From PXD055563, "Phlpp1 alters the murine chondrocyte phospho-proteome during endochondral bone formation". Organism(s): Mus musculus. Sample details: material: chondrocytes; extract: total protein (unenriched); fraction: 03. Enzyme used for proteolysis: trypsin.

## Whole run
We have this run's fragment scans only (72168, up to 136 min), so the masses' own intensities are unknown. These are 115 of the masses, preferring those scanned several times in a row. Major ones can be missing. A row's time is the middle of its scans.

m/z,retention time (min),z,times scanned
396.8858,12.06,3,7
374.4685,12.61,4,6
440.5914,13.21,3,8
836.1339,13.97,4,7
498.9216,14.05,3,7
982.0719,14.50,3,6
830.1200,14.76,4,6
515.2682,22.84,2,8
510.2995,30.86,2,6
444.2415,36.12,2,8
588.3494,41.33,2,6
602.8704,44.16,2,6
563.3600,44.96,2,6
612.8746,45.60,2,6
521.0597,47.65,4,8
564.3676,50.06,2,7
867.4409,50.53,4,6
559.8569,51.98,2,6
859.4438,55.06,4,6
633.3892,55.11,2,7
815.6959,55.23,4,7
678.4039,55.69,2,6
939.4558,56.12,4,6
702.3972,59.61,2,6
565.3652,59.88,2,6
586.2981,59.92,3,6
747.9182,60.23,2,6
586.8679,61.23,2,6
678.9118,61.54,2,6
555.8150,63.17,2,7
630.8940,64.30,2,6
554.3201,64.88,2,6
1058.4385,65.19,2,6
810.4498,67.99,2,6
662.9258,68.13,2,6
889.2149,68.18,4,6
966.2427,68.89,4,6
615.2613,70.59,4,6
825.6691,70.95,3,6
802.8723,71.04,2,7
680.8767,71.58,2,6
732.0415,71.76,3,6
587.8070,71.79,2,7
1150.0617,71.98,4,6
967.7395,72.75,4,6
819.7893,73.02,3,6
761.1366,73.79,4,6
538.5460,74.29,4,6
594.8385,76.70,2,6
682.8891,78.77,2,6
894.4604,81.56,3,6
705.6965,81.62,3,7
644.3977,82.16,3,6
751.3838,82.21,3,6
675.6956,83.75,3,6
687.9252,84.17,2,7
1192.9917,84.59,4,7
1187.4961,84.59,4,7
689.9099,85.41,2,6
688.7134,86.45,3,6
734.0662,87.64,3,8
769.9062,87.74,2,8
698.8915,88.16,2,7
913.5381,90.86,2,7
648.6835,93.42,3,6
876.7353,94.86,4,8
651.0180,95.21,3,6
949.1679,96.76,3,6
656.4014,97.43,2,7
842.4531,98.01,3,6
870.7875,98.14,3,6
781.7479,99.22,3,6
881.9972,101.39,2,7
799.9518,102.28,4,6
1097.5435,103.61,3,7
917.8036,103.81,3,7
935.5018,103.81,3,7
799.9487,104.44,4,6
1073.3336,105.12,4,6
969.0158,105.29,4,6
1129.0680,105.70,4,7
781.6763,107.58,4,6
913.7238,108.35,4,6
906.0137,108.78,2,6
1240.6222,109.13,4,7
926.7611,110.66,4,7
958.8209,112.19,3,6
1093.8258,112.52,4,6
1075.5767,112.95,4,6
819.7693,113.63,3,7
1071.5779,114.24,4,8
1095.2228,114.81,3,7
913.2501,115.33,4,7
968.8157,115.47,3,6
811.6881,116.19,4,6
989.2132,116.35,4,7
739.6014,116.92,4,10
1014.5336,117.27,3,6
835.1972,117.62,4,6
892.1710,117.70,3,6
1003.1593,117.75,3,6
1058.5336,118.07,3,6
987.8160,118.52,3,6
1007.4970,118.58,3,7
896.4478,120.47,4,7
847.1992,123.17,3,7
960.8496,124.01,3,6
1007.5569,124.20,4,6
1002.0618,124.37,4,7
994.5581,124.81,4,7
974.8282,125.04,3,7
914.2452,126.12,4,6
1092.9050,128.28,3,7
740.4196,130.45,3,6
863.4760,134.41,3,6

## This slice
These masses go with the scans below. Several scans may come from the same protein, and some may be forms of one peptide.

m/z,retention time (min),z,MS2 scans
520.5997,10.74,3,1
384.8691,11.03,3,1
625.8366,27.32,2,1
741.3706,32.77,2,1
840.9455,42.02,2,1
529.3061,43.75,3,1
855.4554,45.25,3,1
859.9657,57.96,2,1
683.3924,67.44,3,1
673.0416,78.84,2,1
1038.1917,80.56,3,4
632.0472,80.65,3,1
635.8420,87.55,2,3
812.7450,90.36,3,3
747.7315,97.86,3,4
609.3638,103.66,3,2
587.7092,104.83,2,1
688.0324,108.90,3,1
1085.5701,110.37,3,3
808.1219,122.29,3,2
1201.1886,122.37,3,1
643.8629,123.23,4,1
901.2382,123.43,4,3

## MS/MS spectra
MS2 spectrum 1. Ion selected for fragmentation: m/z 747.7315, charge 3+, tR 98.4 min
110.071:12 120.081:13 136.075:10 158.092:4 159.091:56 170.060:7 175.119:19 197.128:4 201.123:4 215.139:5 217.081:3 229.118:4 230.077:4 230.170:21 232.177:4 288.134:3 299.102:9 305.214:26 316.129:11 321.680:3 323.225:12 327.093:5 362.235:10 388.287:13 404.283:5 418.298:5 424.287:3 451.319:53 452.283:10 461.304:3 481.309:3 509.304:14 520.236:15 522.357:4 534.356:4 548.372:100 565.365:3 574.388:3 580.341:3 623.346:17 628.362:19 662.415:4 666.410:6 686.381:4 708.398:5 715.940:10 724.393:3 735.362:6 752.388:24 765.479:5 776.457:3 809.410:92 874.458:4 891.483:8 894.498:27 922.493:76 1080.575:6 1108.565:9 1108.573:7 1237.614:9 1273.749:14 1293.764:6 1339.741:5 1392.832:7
Assignment: (tmtpro)-GFNEGLWEIDNNPK(tmtpro) (secure)
Marked peaks: 451.319 (y1); 548.372 (y2); 662.415 (y3); 776.457 (y4); 891.483 (y5); 362.235 (b1); 509.304 (b2); 623.346 (b3); 752.388 (b4); 809.410 (b5); 922.493 (b6); 1108.573 (b7); 1237.614 (b8); 874.458 (y5-NH3); 735.362 (b4-NH3); 481.309 (a2); 724.393 (a4); 894.498 (a6); 1080.575 (a7); 201.123 (internal ID-CO); 229.118 (internal ID); 230.077 (internal DN); 288.134 (internal WE-CO); 316.129 (internal WE); 120.081 (imm(F)); 159.091 (imm(W)); 305.214 (intact tag)

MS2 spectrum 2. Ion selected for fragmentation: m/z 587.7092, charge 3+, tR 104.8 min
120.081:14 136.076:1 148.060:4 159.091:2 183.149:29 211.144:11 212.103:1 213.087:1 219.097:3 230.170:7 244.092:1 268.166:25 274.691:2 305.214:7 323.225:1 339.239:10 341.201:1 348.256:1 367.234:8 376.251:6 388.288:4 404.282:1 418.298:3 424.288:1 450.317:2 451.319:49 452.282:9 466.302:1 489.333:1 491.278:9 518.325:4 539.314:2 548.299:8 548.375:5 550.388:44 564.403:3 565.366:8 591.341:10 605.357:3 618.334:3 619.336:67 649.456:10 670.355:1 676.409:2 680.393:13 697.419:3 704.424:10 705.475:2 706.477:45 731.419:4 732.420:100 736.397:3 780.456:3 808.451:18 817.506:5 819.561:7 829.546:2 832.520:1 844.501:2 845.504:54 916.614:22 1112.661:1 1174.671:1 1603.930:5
Assignment: (tmtpro)-ADGALLPIGVVK(tmtpro) (secure)
Marked peaks: 451.319 (y1); 550.388 (y2); 649.456 (y3); 706.477 (y4); 819.561 (y5); 916.614 (y6); 424.288 (y10³⁺); 376.251 (b1); 491.278 (b2); 548.299 (b3); 619.336 (b4); 732.420 (b5); 845.504 (b6); 1112.661 (b9); 348.256 (a1); 591.341 (a4); 704.424 (a5); 817.506 (a6); 183.149 (internal LP-CO); 211.144 (internal LP); 244.092 (internal DGA); 268.166 (internal PIG); 367.234 (internal PIGV); 466.302 (internal PIGVV); 305.214 (intact tag)

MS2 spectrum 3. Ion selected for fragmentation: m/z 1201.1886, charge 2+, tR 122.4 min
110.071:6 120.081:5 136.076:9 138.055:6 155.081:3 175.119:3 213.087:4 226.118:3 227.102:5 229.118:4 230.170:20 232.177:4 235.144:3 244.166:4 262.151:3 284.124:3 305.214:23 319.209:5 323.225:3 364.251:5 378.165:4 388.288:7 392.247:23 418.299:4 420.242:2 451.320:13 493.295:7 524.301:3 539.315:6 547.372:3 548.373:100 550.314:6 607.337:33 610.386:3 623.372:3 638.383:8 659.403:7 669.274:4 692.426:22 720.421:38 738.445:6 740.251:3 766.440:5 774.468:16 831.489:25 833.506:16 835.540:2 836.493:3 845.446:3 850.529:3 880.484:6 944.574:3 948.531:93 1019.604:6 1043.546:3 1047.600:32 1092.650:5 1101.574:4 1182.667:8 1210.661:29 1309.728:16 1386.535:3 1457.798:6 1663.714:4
Assignment: (tmtpro)-STGGILDVYVFLGPEPK(tmtpro) via the M+1 peak (secure)
Marked peaks: 451.320 (y1); 548.373 (y2); 774.468 (y4); 831.489 (y5); 944.574 (y6); 392.247 (b1); 493.295 (b2); 550.314 (b3); 607.337 (b4); 720.421 (b5); 833.506 (b6); 948.531 (b7); 1047.600 (b8); 1210.661 (b9); 1309.728 (b10); 659.403 (y3-H2O); 364.251 (a1); 692.426 (a5); 1019.604 (a8); 1182.667 (a9); 155.081 (internal GP); 227.102 (internal PE); 229.118 (internal LD); 284.124 (internal GPE); 378.165 (internal DVY); 120.081 (imm(F)); 136.076 (imm(Y)); 305.214 (intact tag)

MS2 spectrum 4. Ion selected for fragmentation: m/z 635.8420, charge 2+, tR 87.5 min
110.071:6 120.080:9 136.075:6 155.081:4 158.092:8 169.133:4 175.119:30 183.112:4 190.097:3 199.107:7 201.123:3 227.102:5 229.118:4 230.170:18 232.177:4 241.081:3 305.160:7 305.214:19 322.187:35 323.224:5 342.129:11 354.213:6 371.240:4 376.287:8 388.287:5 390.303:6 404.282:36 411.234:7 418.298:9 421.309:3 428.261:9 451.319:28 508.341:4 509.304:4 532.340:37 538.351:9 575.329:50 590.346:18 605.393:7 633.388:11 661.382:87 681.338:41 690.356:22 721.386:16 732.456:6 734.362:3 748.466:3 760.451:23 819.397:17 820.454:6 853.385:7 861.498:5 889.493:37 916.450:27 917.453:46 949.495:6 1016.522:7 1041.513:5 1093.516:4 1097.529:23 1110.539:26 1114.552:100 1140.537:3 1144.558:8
Assignment: (tmtpro)-IGDMVEFR (secure)
Marked peaks: 175.119 (y1); 322.187 (y2); 681.338 (y5); 853.385 (y7); 418.298 (b1); 590.346 (b3); 721.386 (b4); 820.454 (b5); 949.495 (b6); 158.092 (y1-NH3); 305.160 (y2-NH3); 390.303 (a1); 120.080 (imm(F)); 305.214 (intact tag)

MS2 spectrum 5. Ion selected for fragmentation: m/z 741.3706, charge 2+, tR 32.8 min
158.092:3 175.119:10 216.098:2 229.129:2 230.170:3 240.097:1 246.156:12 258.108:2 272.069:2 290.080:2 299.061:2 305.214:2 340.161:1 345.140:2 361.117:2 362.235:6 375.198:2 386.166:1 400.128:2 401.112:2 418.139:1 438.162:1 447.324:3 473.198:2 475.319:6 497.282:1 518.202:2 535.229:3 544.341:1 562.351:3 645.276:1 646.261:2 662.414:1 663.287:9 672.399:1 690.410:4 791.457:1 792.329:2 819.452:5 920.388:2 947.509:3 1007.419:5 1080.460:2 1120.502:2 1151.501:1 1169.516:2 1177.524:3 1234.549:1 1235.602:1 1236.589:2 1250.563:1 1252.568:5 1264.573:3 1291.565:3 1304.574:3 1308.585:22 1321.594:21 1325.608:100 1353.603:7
Assignment: (tmtpro)-GISQEQC(cam)EAR (secure)
Marked peaks: 175.119 (y1); 246.156 (y2); 375.198 (y3); 535.229 (y4); 663.287 (y5); 792.329 (y6); 920.388 (y7); 1007.419 (y8); 1120.502 (y9); 362.235 (b1); 475.319 (b2); 562.351 (b3); 690.410 (b4); 819.452 (b5); 947.509 (b6); 1236.589 (b8); 158.092 (y1-NH3); 229.129 (y2-NH3); 518.202 (y4-NH3); 645.276 (y5-H2O); 646.261 (y5-NH3); 544.341 (b3-H2O); 672.399 (b4-H2O); 447.324 (a2); 662.414 (a4); 791.457 (a5); 345.140 (internal SQE); 361.117 (internal C(cam)EA); 386.166 (internal QEQ); 400.128 (internal EQC(cam)-H2O); 418.139 (internal EQC(cam)); 473.198 (internal SQEQ); 305.214 (intact tag)

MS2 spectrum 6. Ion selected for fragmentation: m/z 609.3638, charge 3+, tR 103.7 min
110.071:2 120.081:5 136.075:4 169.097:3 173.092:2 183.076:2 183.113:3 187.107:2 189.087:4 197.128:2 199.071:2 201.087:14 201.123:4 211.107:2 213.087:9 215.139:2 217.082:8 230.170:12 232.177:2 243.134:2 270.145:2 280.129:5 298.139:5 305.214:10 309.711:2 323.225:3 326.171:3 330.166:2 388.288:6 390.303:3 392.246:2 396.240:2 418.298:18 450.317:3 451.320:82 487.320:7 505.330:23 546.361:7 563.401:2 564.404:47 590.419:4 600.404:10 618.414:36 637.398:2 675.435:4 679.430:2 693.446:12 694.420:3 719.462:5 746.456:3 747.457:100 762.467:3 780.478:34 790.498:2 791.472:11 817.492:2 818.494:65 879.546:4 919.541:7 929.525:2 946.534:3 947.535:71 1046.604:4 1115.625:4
Assignment: (tmtpro)-LSLEAEVSELK(tmtpro) (secure)
Marked peaks: 451.320 (y1); 564.404 (y2); 693.446 (y3); 780.478 (y4); 879.546 (y5); 418.298 (b1); 505.330 (b2); 618.414 (b3); 747.457 (b4); 818.494 (b5); 947.535 (b6); 1046.604 (b7); 675.435 (y3-H2O); 762.467 (y4-H2O); 487.320 (b2-H2O); 600.404 (b3-H2O); 929.525 (b6-H2O); 1115.625 (b8-H2O); 390.303 (a1); 590.419 (a3); 719.462 (a4); 790.498 (a5); 919.541 (a6); 169.097 (internal VS-H2O); 173.092 (internal EA-CO); 183.076 (internal EA-H2O); 183.113 (internal SL-H2O); 187.107 (internal VS); 189.087 (internal SE-CO); 199.071 (internal SE-H2O); 201.087 (internal EA); 201.123 (internal SL); 215.139 (internal LE-CO); 217.082 (internal SE); 243.134 (internal LE); 330.166 (internal SLE); 305.214 (intact tag)

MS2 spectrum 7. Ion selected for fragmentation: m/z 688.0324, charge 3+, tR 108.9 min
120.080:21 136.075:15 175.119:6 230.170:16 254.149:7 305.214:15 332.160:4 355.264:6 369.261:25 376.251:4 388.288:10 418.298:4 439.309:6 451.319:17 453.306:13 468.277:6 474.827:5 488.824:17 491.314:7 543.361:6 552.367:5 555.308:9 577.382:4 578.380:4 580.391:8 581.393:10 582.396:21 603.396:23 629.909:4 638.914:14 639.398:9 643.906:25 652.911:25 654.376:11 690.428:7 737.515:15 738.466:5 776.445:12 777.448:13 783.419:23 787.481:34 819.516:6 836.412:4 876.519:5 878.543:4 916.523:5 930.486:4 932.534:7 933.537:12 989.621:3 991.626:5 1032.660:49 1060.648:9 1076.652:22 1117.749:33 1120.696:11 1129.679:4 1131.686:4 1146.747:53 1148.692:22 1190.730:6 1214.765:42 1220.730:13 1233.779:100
Assignment: (tmtpro)-YSVEFSEEPFGVIVR (secure)
Marked peaks: 175.119 (y1); 543.361 (y5); 690.428 (y6); 787.481 (y7); 916.523 (y8); 468.277 (b1); 555.308 (b2); 654.376 (b3); 783.419 (b4); 930.486 (b5); 369.261 (y3-H2O); 120.080 (imm(F)); 136.075 (imm(Y)); 305.214 (intact tag)

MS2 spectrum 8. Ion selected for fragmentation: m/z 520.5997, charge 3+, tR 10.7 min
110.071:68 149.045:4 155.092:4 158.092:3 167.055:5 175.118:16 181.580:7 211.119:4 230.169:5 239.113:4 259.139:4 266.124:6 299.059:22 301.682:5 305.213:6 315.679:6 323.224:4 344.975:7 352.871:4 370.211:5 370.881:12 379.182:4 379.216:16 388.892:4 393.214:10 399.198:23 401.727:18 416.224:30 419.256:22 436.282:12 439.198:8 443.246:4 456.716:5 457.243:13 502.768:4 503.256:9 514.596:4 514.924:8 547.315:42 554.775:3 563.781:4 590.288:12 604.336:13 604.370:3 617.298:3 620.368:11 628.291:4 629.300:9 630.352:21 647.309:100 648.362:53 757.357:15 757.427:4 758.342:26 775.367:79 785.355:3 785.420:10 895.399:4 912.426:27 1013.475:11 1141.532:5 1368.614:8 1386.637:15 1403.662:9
Assignment: (tmtpro)-NQTHQGSSPGSR (secure)
Marked peaks: 175.118 (y1); 416.224 (y4); 503.256 (y5); 590.288 (y6); 647.309 (y7); 775.367 (y8); 912.426 (y9); 456.716 (y9²⁺); 1013.475 (y10); 1141.532 (y11); 419.256 (b1); 547.315 (b2); 648.362 (b3); 785.420 (b4); 393.214 (b4²⁺); 457.243 (b5²⁺); 158.092 (y1-NH3); 399.198 (y4-NH3); 629.300 (y7-H2O); 757.357 (y8-H2O); 758.342 (y8-NH3); 379.182 (y8-H2O²⁺); 895.399 (y9-NH3); 630.352 (b3-H2O); 563.781 (b8-H2O²⁺); 620.368 (a3); 757.427 (a4); 514.596 (p-H2O³⁺); 514.924 (p-NH3³⁺); 211.119 (internal TH-CO); 239.113 (internal TH); 266.124 (internal HQ); 110.071 (imm(H)); 305.213 (intact tag)

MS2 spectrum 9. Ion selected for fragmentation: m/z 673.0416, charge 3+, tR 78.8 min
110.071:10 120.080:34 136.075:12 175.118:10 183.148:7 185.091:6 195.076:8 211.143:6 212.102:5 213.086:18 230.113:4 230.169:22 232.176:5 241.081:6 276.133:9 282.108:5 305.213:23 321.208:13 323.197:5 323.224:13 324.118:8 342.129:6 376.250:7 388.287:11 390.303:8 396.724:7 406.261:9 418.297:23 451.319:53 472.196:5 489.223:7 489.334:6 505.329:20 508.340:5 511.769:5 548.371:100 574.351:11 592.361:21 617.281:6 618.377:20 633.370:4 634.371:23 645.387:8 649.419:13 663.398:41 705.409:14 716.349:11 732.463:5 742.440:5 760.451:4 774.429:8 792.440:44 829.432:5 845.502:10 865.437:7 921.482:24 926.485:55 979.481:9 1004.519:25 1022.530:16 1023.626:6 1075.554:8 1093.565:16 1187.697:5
Assignment: (tmtpro)-LSSAEETAFQTPK(tmtpro) (secure)
Marked peaks: 451.319 (y1); 548.371 (y2); 649.419 (y3); 418.297 (b1); 505.329 (b2); 592.361 (b3); 663.398 (b4); 792.440 (b5); 921.482 (b6); 1022.530 (b7); 1093.565 (b8); 760.451 (y4-NH3); 574.351 (b3-H2O); 645.387 (b4-H2O); 774.429 (b5-H2O); 1004.519 (b7-H2O); 1075.554 (b8-H2O); 390.303 (a1); 212.102 (internal QT-H2O); 230.113 (internal QT); 276.133 (internal FQ); 120.080 (imm(F)); 305.213 (intact tag)

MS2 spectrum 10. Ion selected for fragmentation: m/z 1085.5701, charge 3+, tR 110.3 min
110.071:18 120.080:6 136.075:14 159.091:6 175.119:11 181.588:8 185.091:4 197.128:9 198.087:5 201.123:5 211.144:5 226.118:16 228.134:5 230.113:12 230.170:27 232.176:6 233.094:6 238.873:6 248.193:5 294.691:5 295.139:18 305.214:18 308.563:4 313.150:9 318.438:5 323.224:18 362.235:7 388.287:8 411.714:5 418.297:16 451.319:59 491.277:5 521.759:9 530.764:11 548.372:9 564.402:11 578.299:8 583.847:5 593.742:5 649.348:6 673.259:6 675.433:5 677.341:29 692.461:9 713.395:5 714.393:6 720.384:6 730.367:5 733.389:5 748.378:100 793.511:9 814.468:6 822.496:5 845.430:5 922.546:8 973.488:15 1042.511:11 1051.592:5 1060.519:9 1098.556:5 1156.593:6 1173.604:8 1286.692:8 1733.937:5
Assignment: (tmtpro)-GEGEAPQSLLTMEEIQSVEETQIK(tmtpro) (secure)
Marked peaks: 451.319 (y1); 564.402 (y2); 692.461 (y3); 793.511 (y4); 922.546 (y5); 1051.592 (y6); 362.235 (b1); 491.277 (b2); 677.341 (b4); 748.378 (b5); 845.430 (b6); 973.488 (b7); 1060.519 (b8); 1173.604 (b9); 1286.692 (b10); 675.433 (y3-NH3); 730.367 (b5-H2O); 1042.511 (b8-H2O); 649.348 (a4); 720.384 (a5); 201.123 (internal SL); 226.118 (internal PQ); 230.113 (internal TQ); 233.094 (internal TM); 295.139 (internal PQS-H2O); 313.150 (internal PQS); 305.214 (intact tag)

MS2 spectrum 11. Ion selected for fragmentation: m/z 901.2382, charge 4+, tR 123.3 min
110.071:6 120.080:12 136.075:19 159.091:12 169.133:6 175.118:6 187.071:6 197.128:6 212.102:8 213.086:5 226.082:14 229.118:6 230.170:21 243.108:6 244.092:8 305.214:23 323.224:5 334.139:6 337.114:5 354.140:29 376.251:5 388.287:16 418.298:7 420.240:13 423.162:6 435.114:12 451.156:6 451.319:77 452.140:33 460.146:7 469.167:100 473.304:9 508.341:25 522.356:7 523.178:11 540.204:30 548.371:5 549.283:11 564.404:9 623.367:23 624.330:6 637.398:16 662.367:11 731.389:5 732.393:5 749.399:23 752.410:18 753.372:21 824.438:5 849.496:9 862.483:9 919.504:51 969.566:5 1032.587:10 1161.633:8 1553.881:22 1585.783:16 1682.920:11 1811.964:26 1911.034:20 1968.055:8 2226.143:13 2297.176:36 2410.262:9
Assignment: (tmtpro)-EDLSLGLETQWLK(tmtpro)DELESGPN(deam)WK(tmtpro) via the M+1 peak (uncertain); (tmtpro)-EDLSLGLETQ(deam)WLK(tmtpro)DELESGPNWK(tmtpro) via the M+1 peak (outside chance)
Marked peaks (best match): 451.319 (y1); 637.398 (y2); 549.283 (b2); 662.367 (b3); 749.399 (b4); 862.483 (b5); 919.504 (b6); 1032.587 (b7); 1161.633 (b8); 731.389 (b4-H2O); 159.091 (imm(W)); 305.214 (intact tag); 732.393 (b4-H2O isotope)

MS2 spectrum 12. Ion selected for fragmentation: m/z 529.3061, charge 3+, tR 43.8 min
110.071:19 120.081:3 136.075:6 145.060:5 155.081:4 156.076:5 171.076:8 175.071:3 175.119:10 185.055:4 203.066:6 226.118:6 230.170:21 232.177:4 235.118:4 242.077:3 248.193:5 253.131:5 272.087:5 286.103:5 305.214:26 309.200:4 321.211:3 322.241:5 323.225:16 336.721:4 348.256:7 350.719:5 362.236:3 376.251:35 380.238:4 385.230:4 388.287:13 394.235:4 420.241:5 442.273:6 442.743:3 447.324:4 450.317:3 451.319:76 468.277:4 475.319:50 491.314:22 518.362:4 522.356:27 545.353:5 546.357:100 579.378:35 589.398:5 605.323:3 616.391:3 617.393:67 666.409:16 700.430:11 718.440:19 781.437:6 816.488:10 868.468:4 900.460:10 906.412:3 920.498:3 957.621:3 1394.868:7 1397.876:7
Assignment: (tmtpro)-AVAATSDSGAK(tmtpro) (secure)
Marked peaks: 451.319 (y1); 522.356 (y2); 579.378 (y3); 666.409 (y4); 781.437 (y5); 868.468 (y6); 376.251 (b1); 475.319 (b2); 546.357 (b3); 617.393 (b4); 718.440 (b5); 920.498 (b7); 700.430 (b5-H2O); 348.256 (a1); 447.324 (a2); 518.362 (a3); 589.398 (a4); 145.060 (internal SG); 175.071 (internal SD-CO); 185.055 (internal SD-H2O); 203.066 (internal SD); 305.214 (intact tag)

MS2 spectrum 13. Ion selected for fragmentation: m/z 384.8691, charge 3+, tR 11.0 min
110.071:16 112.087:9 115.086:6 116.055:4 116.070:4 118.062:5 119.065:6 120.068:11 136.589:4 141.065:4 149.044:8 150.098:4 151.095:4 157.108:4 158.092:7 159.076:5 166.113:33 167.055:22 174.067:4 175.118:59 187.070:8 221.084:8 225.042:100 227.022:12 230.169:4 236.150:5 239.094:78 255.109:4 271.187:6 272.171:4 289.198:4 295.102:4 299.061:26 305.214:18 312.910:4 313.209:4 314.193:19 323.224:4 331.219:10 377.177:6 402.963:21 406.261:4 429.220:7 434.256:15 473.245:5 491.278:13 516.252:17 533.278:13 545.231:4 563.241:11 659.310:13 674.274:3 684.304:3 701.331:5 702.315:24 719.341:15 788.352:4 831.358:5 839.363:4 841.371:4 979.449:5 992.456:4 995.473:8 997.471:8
Assignment: (tmtpro)-EGESDRR (secure)
Marked peaks: 175.118 (y1); 331.219 (y2); 166.113 (y2²⁺); 533.278 (y4); 719.341 (y6); 434.256 (b1); 491.278 (b2); 157.108 (y1-H2O); 158.092 (y1-NH3); 313.209 (y2-H2O); 314.193 (y2-NH3); 429.220 (y3-NH3); 516.252 (y4-NH3); 701.331 (y6-H2O); 702.315 (y6-NH3); 406.261 (a1); 112.087 (imm(R-NH3)); 305.214 (intact tag)

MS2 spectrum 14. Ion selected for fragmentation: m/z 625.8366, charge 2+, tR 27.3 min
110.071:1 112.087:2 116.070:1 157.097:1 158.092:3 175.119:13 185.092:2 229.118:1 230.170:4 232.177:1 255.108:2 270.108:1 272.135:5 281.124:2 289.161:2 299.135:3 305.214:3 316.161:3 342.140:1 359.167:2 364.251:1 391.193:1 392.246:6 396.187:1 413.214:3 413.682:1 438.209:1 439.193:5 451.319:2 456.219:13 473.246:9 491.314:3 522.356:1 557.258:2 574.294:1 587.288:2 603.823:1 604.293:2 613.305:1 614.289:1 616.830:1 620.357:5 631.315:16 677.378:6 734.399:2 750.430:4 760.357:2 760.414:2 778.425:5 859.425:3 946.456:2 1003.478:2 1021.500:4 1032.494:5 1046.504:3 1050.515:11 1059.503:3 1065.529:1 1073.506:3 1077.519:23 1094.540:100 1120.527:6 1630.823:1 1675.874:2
Assignment: (tmtpro)-SVEGTPSNR (secure)
Marked peaks: 175.119 (y1); 289.161 (y2); 473.246 (y4); 574.294 (y5); 631.315 (y6); 316.161 (y6²⁺); 760.357 (y7); 859.425 (y8); 392.246 (b1); 491.314 (b2); 620.357 (b3); 677.378 (b4); 778.425 (b5); 158.092 (y1-NH3); 272.135 (y2-NH3); 359.167 (y3-NH3); 456.219 (y4-NH3); 613.305 (y6-H2O); 614.289 (y6-NH3); 760.414 (b5-H2O); 364.251 (a1); 750.430 (a5); 616.830 (p-H2O²⁺); 281.124 (internal PSN-H2O); 299.135 (internal PSN); 112.087 (imm(R-NH3)); 305.214 (intact tag)

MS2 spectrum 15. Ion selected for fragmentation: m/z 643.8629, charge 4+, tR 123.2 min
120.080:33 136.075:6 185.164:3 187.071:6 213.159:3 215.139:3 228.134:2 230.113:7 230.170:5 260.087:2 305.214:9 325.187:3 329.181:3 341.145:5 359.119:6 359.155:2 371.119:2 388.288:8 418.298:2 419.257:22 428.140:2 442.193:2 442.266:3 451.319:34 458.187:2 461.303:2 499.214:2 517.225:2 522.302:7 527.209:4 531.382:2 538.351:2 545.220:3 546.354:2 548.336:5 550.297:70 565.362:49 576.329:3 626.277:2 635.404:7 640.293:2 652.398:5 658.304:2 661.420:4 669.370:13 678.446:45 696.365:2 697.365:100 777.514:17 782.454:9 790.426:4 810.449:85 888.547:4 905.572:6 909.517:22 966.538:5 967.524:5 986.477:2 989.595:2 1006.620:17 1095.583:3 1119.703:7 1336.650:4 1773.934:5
Assignment: (tmtpro)-NMFLVGEGDSVITQVLNK(tmtpro) (secure)
Marked peaks: 451.319 (y1); 565.362 (y2); 678.446 (y3); 777.514 (y4); 905.572 (y5); 1006.620 (y6); 1119.703 (y7); 419.257 (b1); 550.297 (b2); 697.365 (b3); 810.449 (b4); 909.517 (b5); 966.538 (b6); 1095.583 (b7); 548.336 (y2-NH3); 661.420 (y3-NH3); 888.547 (y5-NH3); 989.595 (y6-NH3); 1336.650 (b10-H2O); 522.302 (a2); 669.370 (a3); 782.454 (a4); 185.164 (internal LV-CO); 187.071 (internal GE); 213.159 (internal LV); 215.139 (internal IT); 228.134 (internal QV); 230.113 (internal TQ); 260.087 (internal GDS); 329.181 (internal TQV); 359.119 (internal GEGD); 359.155 (internal GDSV); 442.266 (internal VITQ); 120.080 (imm(F)); 305.214 (intact tag)

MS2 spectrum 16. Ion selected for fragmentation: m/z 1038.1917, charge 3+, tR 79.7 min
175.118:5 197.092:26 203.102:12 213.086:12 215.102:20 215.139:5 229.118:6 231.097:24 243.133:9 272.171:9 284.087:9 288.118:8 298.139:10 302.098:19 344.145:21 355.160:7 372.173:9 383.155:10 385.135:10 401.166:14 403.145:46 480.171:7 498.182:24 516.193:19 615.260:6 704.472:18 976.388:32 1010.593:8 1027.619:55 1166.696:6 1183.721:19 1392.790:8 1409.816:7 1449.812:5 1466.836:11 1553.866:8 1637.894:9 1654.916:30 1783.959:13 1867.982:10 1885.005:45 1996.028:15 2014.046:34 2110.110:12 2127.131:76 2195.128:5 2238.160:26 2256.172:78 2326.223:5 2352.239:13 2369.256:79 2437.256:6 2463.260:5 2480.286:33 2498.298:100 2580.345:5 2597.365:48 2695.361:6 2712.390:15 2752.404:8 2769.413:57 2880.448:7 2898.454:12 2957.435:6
Assignment: (ac)-ATEGDVELELETETSGPERPPEK(tmtpro)PR (secure)
Marked peaks: 175.118 (y1); 272.171 (y2); 704.472 (y3); 1027.619 (y6); 1183.721 (y7); 1409.816 (y9); 1466.836 (y10); 1553.866 (y11); 1654.916 (y12); 1783.959 (y13); 1885.005 (y14); 2014.046 (y15); 2127.131 (y16); 2256.172 (y17); 2369.256 (y18); 2498.298 (y19); 2597.365 (y20); 2712.390 (y21); 2769.413 (y22); 2898.454 (y23); 215.102 (b2); 344.145 (b3); 401.166 (b4); 516.193 (b5); 615.260 (b6); 1010.593 (y6-NH3); 1166.696 (y7-NH3); 1392.790 (y9-NH3); 1449.812 (y10-NH3); 1637.894 (y12-NH3); 1867.982 (y14-NH3); 1996.028 (y15-H2O); 2110.110 (y16-NH3); 2238.160 (y17-H2O); 2352.239 (y18-NH3); 2480.286 (y19-H2O); 2580.345 (y20-NH3); 2695.361 (y21-NH3); 2752.404 (y22-NH3); 2880.448 (y23-H2O); 197.092 (b2-H2O); 383.155 (b4-H2O); 498.182 (b5-H2O); 203.102 (internal TE-CO); 213.086 (internal TE-H2O); 215.139 (internal EL-CO); 229.118 (internal VE); 231.097 (internal TE); 243.133 (internal EL); 284.087 (internal EGD-H2O); 288.118 (internal TEG); 302.098 (internal EGD); 372.173 (internal ELE); 403.145 (internal TEGD)

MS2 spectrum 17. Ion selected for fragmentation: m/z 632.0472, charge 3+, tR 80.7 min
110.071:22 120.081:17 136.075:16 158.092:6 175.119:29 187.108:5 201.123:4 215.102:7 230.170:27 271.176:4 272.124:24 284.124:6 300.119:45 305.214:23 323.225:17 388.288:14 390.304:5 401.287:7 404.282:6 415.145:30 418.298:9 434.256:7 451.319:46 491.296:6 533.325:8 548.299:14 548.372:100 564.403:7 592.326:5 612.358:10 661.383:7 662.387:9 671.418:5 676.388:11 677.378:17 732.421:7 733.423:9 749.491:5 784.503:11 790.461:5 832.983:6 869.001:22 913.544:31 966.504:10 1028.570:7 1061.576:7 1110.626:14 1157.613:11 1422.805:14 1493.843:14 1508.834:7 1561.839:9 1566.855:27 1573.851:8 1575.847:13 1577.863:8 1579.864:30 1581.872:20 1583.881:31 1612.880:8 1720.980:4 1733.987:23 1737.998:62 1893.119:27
Assignment: (tmtpro)-K(tmtpro)EDELQAALLR (secure)
Marked peaks: 175.119 (y1); 401.287 (y3); 671.418 (y6); 784.503 (y7); 913.544 (y8); 1028.570 (y9); 1157.613 (y10); 491.296 (b3²⁺); 1110.626 (b4); 612.358 (b5²⁺); 676.388 (b6²⁺); 1422.805 (b7); 1493.843 (b8); 158.092 (y1-NH3); 271.176 (y2-NH3); 305.214 (intact tag)

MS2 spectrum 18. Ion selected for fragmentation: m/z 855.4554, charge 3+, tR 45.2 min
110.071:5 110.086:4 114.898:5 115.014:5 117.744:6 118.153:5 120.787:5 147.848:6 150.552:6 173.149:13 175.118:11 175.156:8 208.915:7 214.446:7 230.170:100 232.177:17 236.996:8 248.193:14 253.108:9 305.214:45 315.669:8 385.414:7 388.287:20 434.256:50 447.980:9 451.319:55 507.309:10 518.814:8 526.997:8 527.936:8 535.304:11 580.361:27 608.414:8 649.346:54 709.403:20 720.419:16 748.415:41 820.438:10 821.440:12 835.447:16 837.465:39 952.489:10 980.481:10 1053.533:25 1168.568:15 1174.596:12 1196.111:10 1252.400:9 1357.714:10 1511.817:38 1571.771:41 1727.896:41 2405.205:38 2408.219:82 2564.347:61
Assignment: (tmtpro)-ETNVSK(tmtpro)EDTDQEEK(tmtpro) (secure)
Marked peaks: 451.319 (y1); 580.361 (y2); 709.403 (y3); 837.465 (y4); 952.489 (y5); 1053.533 (y6); 1168.568 (y7); 434.256 (b1); 535.304 (b2); 649.346 (b3); 748.415 (b4); 835.447 (b5); 1511.817 (b8); 1727.896 (b10); 820.438 (y4-NH3); 507.309 (a2); 720.419 (a4); 2564.347 (p); 305.214 (intact tag)

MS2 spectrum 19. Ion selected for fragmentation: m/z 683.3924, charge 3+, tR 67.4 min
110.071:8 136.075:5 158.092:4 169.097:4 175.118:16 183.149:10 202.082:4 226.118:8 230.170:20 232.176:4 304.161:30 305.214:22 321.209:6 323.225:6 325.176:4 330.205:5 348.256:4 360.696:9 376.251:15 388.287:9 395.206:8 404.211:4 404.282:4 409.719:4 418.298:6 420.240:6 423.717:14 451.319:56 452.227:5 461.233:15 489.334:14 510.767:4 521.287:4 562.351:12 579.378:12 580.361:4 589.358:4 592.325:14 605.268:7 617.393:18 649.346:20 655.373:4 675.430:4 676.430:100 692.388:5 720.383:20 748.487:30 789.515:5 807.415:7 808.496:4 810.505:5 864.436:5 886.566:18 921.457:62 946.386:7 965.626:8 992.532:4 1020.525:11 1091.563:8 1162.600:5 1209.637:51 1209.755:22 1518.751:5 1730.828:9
Assignment: (tmtpro)-DTAGASGGVAAPLPQK(tmtpro) (secure)
Marked peaks: 451.319 (y1); 579.378 (y2); 676.430 (y3); 789.515 (y4); 886.566 (y5); 420.240 (b1); 521.287 (b2); 592.325 (b3); 649.346 (b4); 720.383 (b5); 807.415 (b6); 864.436 (b7); 921.457 (b8); 1020.525 (b9); 1091.563 (b10); 1162.600 (b11); 562.351 (y2-NH3); 330.205 (y3-NH3²⁺); 692.388 (a5); 992.532 (a9); 169.097 (internal AP); 202.082 (internal SGG); 226.118 (internal PQ); 305.214 (intact tag)

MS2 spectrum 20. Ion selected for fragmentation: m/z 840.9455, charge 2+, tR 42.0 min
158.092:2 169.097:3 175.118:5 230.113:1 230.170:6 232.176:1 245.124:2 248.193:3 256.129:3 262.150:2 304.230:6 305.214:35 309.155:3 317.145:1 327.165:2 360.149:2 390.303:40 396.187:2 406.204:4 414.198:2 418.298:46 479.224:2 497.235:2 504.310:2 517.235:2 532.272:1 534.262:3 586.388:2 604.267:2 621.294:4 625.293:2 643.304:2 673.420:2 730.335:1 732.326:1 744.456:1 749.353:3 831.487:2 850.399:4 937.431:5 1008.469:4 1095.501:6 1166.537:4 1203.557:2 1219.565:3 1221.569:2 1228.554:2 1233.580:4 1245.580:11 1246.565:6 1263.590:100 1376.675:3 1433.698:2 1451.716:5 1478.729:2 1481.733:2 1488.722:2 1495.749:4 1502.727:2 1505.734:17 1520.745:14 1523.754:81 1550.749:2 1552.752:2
Assignment: (tmtpro)-IPASASTQSQGSSR (secure)
Marked peaks: 175.118 (y1); 262.150 (y2); 406.204 (y4); 534.262 (y5); 621.294 (y6); 749.353 (y7); 850.399 (y8); 937.431 (y9); 1008.469 (y10); 1095.501 (y11); 1166.537 (y12); 1263.590 (y13); 418.298 (b1); 586.388 (b3); 673.420 (b4); 744.456 (b5); 831.487 (b6); 158.092 (y1-NH3); 245.124 (y2-NH3); 517.235 (y5-NH3); 604.267 (y6-NH3); 732.326 (y7-NH3); 1245.580 (y13-H2O); 1246.565 (y13-NH3); 390.303 (a1); 169.097 (internal PA); 230.113 (internal TQ); 256.129 (internal PAS); 317.145 (internal STQ); 327.165 (internal PASA); 360.149 (internal SQGS); 414.198 (internal PASAS); 305.214 (intact tag)

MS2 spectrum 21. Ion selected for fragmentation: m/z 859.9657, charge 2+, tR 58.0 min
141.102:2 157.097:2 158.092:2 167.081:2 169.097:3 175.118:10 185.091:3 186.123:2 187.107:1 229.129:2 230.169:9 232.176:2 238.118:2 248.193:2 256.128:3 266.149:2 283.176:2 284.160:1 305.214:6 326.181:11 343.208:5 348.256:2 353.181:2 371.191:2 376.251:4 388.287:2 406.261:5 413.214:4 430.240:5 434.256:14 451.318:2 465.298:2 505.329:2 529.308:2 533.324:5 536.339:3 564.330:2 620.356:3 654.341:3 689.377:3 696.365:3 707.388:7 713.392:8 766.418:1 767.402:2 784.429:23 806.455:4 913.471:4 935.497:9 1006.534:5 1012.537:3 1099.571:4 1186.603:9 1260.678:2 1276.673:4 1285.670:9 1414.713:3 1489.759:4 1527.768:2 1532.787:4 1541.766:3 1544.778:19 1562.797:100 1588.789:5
Assignment: (tmtpro)-EVSSVEAPSVSPAR (secure)
Marked peaks: 175.118 (y1); 343.208 (y3); 430.240 (y4); 529.308 (y5); 713.392 (y7); 784.429 (y8); 913.471 (y9); 1012.537 (y10); 1099.571 (y11); 1186.603 (y12); 1285.670 (y13); 434.256 (b1); 533.324 (b2); 620.356 (b3); 707.388 (b4); 806.455 (b5); 935.497 (b6); 1006.534 (b7); 158.092 (y1-NH3); 229.129 (y2-NH3); 326.181 (y3-NH3); 413.214 (y4-NH3); 696.365 (y7-NH3); 766.418 (y8-H2O); 767.402 (y8-NH3); 689.377 (b4-H2O); 406.261 (a1); 505.329 (a2); 141.102 (internal AP-CO); 157.097 (internal PS-CO); 167.081 (internal PS-H2O); 169.097 (internal AP); 185.091 (internal PS); 187.107 (internal VS); 238.118 (internal APS-H2O); 256.128 (internal APS); 266.149 (internal PSV-H2O); 284.160 (internal PSV); 371.191 (internal PSVS); 305.214 (intact tag)

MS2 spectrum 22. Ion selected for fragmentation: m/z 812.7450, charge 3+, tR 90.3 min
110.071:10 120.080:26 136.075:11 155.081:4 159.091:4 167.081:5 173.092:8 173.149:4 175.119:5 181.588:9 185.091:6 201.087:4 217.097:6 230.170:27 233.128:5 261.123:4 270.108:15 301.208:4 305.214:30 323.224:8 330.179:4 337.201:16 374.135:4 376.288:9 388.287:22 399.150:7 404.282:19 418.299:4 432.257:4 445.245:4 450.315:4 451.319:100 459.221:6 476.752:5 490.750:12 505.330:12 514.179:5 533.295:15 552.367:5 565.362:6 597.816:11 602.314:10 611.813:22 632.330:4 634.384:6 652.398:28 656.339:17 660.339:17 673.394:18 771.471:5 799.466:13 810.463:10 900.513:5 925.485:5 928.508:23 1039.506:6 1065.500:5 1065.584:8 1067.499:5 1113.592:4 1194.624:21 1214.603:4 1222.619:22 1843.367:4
Assignment: (tmtpro)-VTFFEPSPGDEN(deam)GTSNK(tmtpro) via the M+1 peak (probable)
Marked peaks: 451.319 (y1); 565.362 (y2); 810.463 (y5); 925.485 (y6); 404.282 (b1); 505.330 (b2); 652.398 (b3); 799.466 (b4); 928.508 (b5); 634.384 (b3-H2O); 376.288 (a1); 771.471 (a4); 900.513 (a5); 270.108 (internal PGD); 399.150 (internal PGDE); 514.179 (internal PGDEN(deam)); 120.080 (imm(F)); 305.214 (intact tag)

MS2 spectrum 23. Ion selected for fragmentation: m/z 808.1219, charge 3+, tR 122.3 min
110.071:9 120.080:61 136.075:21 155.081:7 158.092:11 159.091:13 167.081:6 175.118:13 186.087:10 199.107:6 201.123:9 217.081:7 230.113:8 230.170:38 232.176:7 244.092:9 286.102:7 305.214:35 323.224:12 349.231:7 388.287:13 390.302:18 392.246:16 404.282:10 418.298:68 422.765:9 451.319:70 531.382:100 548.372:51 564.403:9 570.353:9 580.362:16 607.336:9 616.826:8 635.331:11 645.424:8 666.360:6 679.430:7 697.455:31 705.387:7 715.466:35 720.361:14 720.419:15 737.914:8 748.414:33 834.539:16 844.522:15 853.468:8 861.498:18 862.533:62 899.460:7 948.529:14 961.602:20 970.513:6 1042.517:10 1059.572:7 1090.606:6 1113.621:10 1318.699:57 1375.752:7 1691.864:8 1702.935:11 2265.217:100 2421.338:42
Assignment: (tmtpro)-STGGILDVYVFLGPEPK(tmtpro), carrying a sodium ion in place of a proton (+21.982 Da) at an undetermined site (probable)
Marked peaks: 451.319 (y1); 548.372 (y2); 853.468 (y5); 1113.621 (y7); 1375.752 (y9); 737.914 (y10²⁺); 1702.935 (y12); 392.246 (b1); 607.336 (b4); 720.419 (b5); 948.529 (b7); 120.080 (imm(F)); 136.075 (imm(Y)); 305.214 (intact tag)

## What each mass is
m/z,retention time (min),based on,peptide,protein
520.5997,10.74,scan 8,(tmtpro)-NQTHQGSSPGSR,Chaf1b
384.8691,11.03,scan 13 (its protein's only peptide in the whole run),(tmtpro)-EGESDRR,Lin54 (rests on one peptide)
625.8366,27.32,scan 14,(tmtpro)-SVEGTPSNR,Chaf1b
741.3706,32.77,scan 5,(tmtpro)-GISQEQC(cam)EAR,Gaa
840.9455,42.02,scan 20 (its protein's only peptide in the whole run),(tmtpro)-IPASASTQSQGSSR,Tmem176a (rests on one peptide)
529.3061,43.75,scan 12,(tmtpro)-AVAATSDSGAK(tmtpro),Cgnl1
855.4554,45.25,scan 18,(tmtpro)-ETNVSK(tmtpro)EDTDQEEK(tmtpro),Psip1
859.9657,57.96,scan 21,(tmtpro)-EVSSVEAPSVSPAR,Lrp12
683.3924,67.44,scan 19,(tmtpro)-DTAGASGGVAAPLPQK(tmtpro),Lrp12
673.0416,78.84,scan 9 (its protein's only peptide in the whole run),(tmtpro)-LSSAEETAFQTPK(tmtpro),Ndc1 (rests on one peptide)
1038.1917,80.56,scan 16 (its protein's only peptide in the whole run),(ac)-ATEGDVELELETETSGPERPPEK(tmtpro)PR,Hypk (rests on one peptide)
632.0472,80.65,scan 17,(tmtpro)-K(tmtpro)EDELQAALLR,Myh14
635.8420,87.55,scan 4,(tmtpro)-IGDMVEFR,Cyb5r1
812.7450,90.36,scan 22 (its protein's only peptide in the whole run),(tmtpro)-VTFFEPSPGDEN(deam)GTSNK(tmtpro) via the M+1 peak,Stau1 (rests on one peptide)
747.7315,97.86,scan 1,(tmtpro)-GFNEGLWEIDNNPK(tmtpro),Psip1
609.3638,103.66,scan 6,(tmtpro)-LSLEAEVSELK(tmtpro),Myh14
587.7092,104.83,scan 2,(tmtpro)-ADGALLPIGVVK(tmtpro),Icam1
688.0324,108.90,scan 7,(tmtpro)-YSVEFSEEPFGVIVR,Gaa
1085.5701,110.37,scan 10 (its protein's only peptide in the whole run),(tmtpro)-GEGEAPQSLLTMEEIQSVEETQIK(tmtpro),Grk2 (rests on one peptide)
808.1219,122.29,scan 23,(tmtpro)-STGGILDVYVFLGPEPK(tmtpro) with a sodium ion in place of a proton (+21.982 Da); the site is not settled,Gaa
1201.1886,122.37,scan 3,(tmtpro)-STGGILDVYVFLGPEPK(tmtpro) via the M+1 peak,Gaa
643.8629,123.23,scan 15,(tmtpro)-NMFLVGEGDSVITQVLNK(tmtpro),Psip1
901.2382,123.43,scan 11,(tmtpro)-EDLSLGLETQWLK(tmtpro)DELESGPN(deam)WK(tmtpro) via the M+1 peak (uncertain),"Icam1, if the peptide is right"

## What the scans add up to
- Scans 1, 15 and 18: 3 peptides of PC4 and SFRS1-interacting protein (Psip1, Q99JF8). These scans cover residues 76-89, 114-127 and 423-440 of its 528 residues.
- Scans 3, 5, 7 and 23: 3 peptides of Lysosomal alpha-glucosidase (Gaa, P70699). These scans cover residues 97-106, 209-223 and 332-348 of its 953 residues.
- Scans 6 and 17: 2 peptides of Myosin-14 (Myh14, Q6URW6). These scans cover residues 1109-1119 and 1248-1258 of its 2000 residues.
- Scans 8 and 14: 2 peptides of Chromatin assembly factor 1 subunit B (Chaf1b, Q9D0N7). These scans cover residues 410-430 of its 572 residues.
- Scans 19 and 21: 2 peptides of Low-density lipoprotein receptor-related protein 12 (Lrp12, Q8BUJ9). These scans cover residues 663-678 and 709-722 of its 858 residues.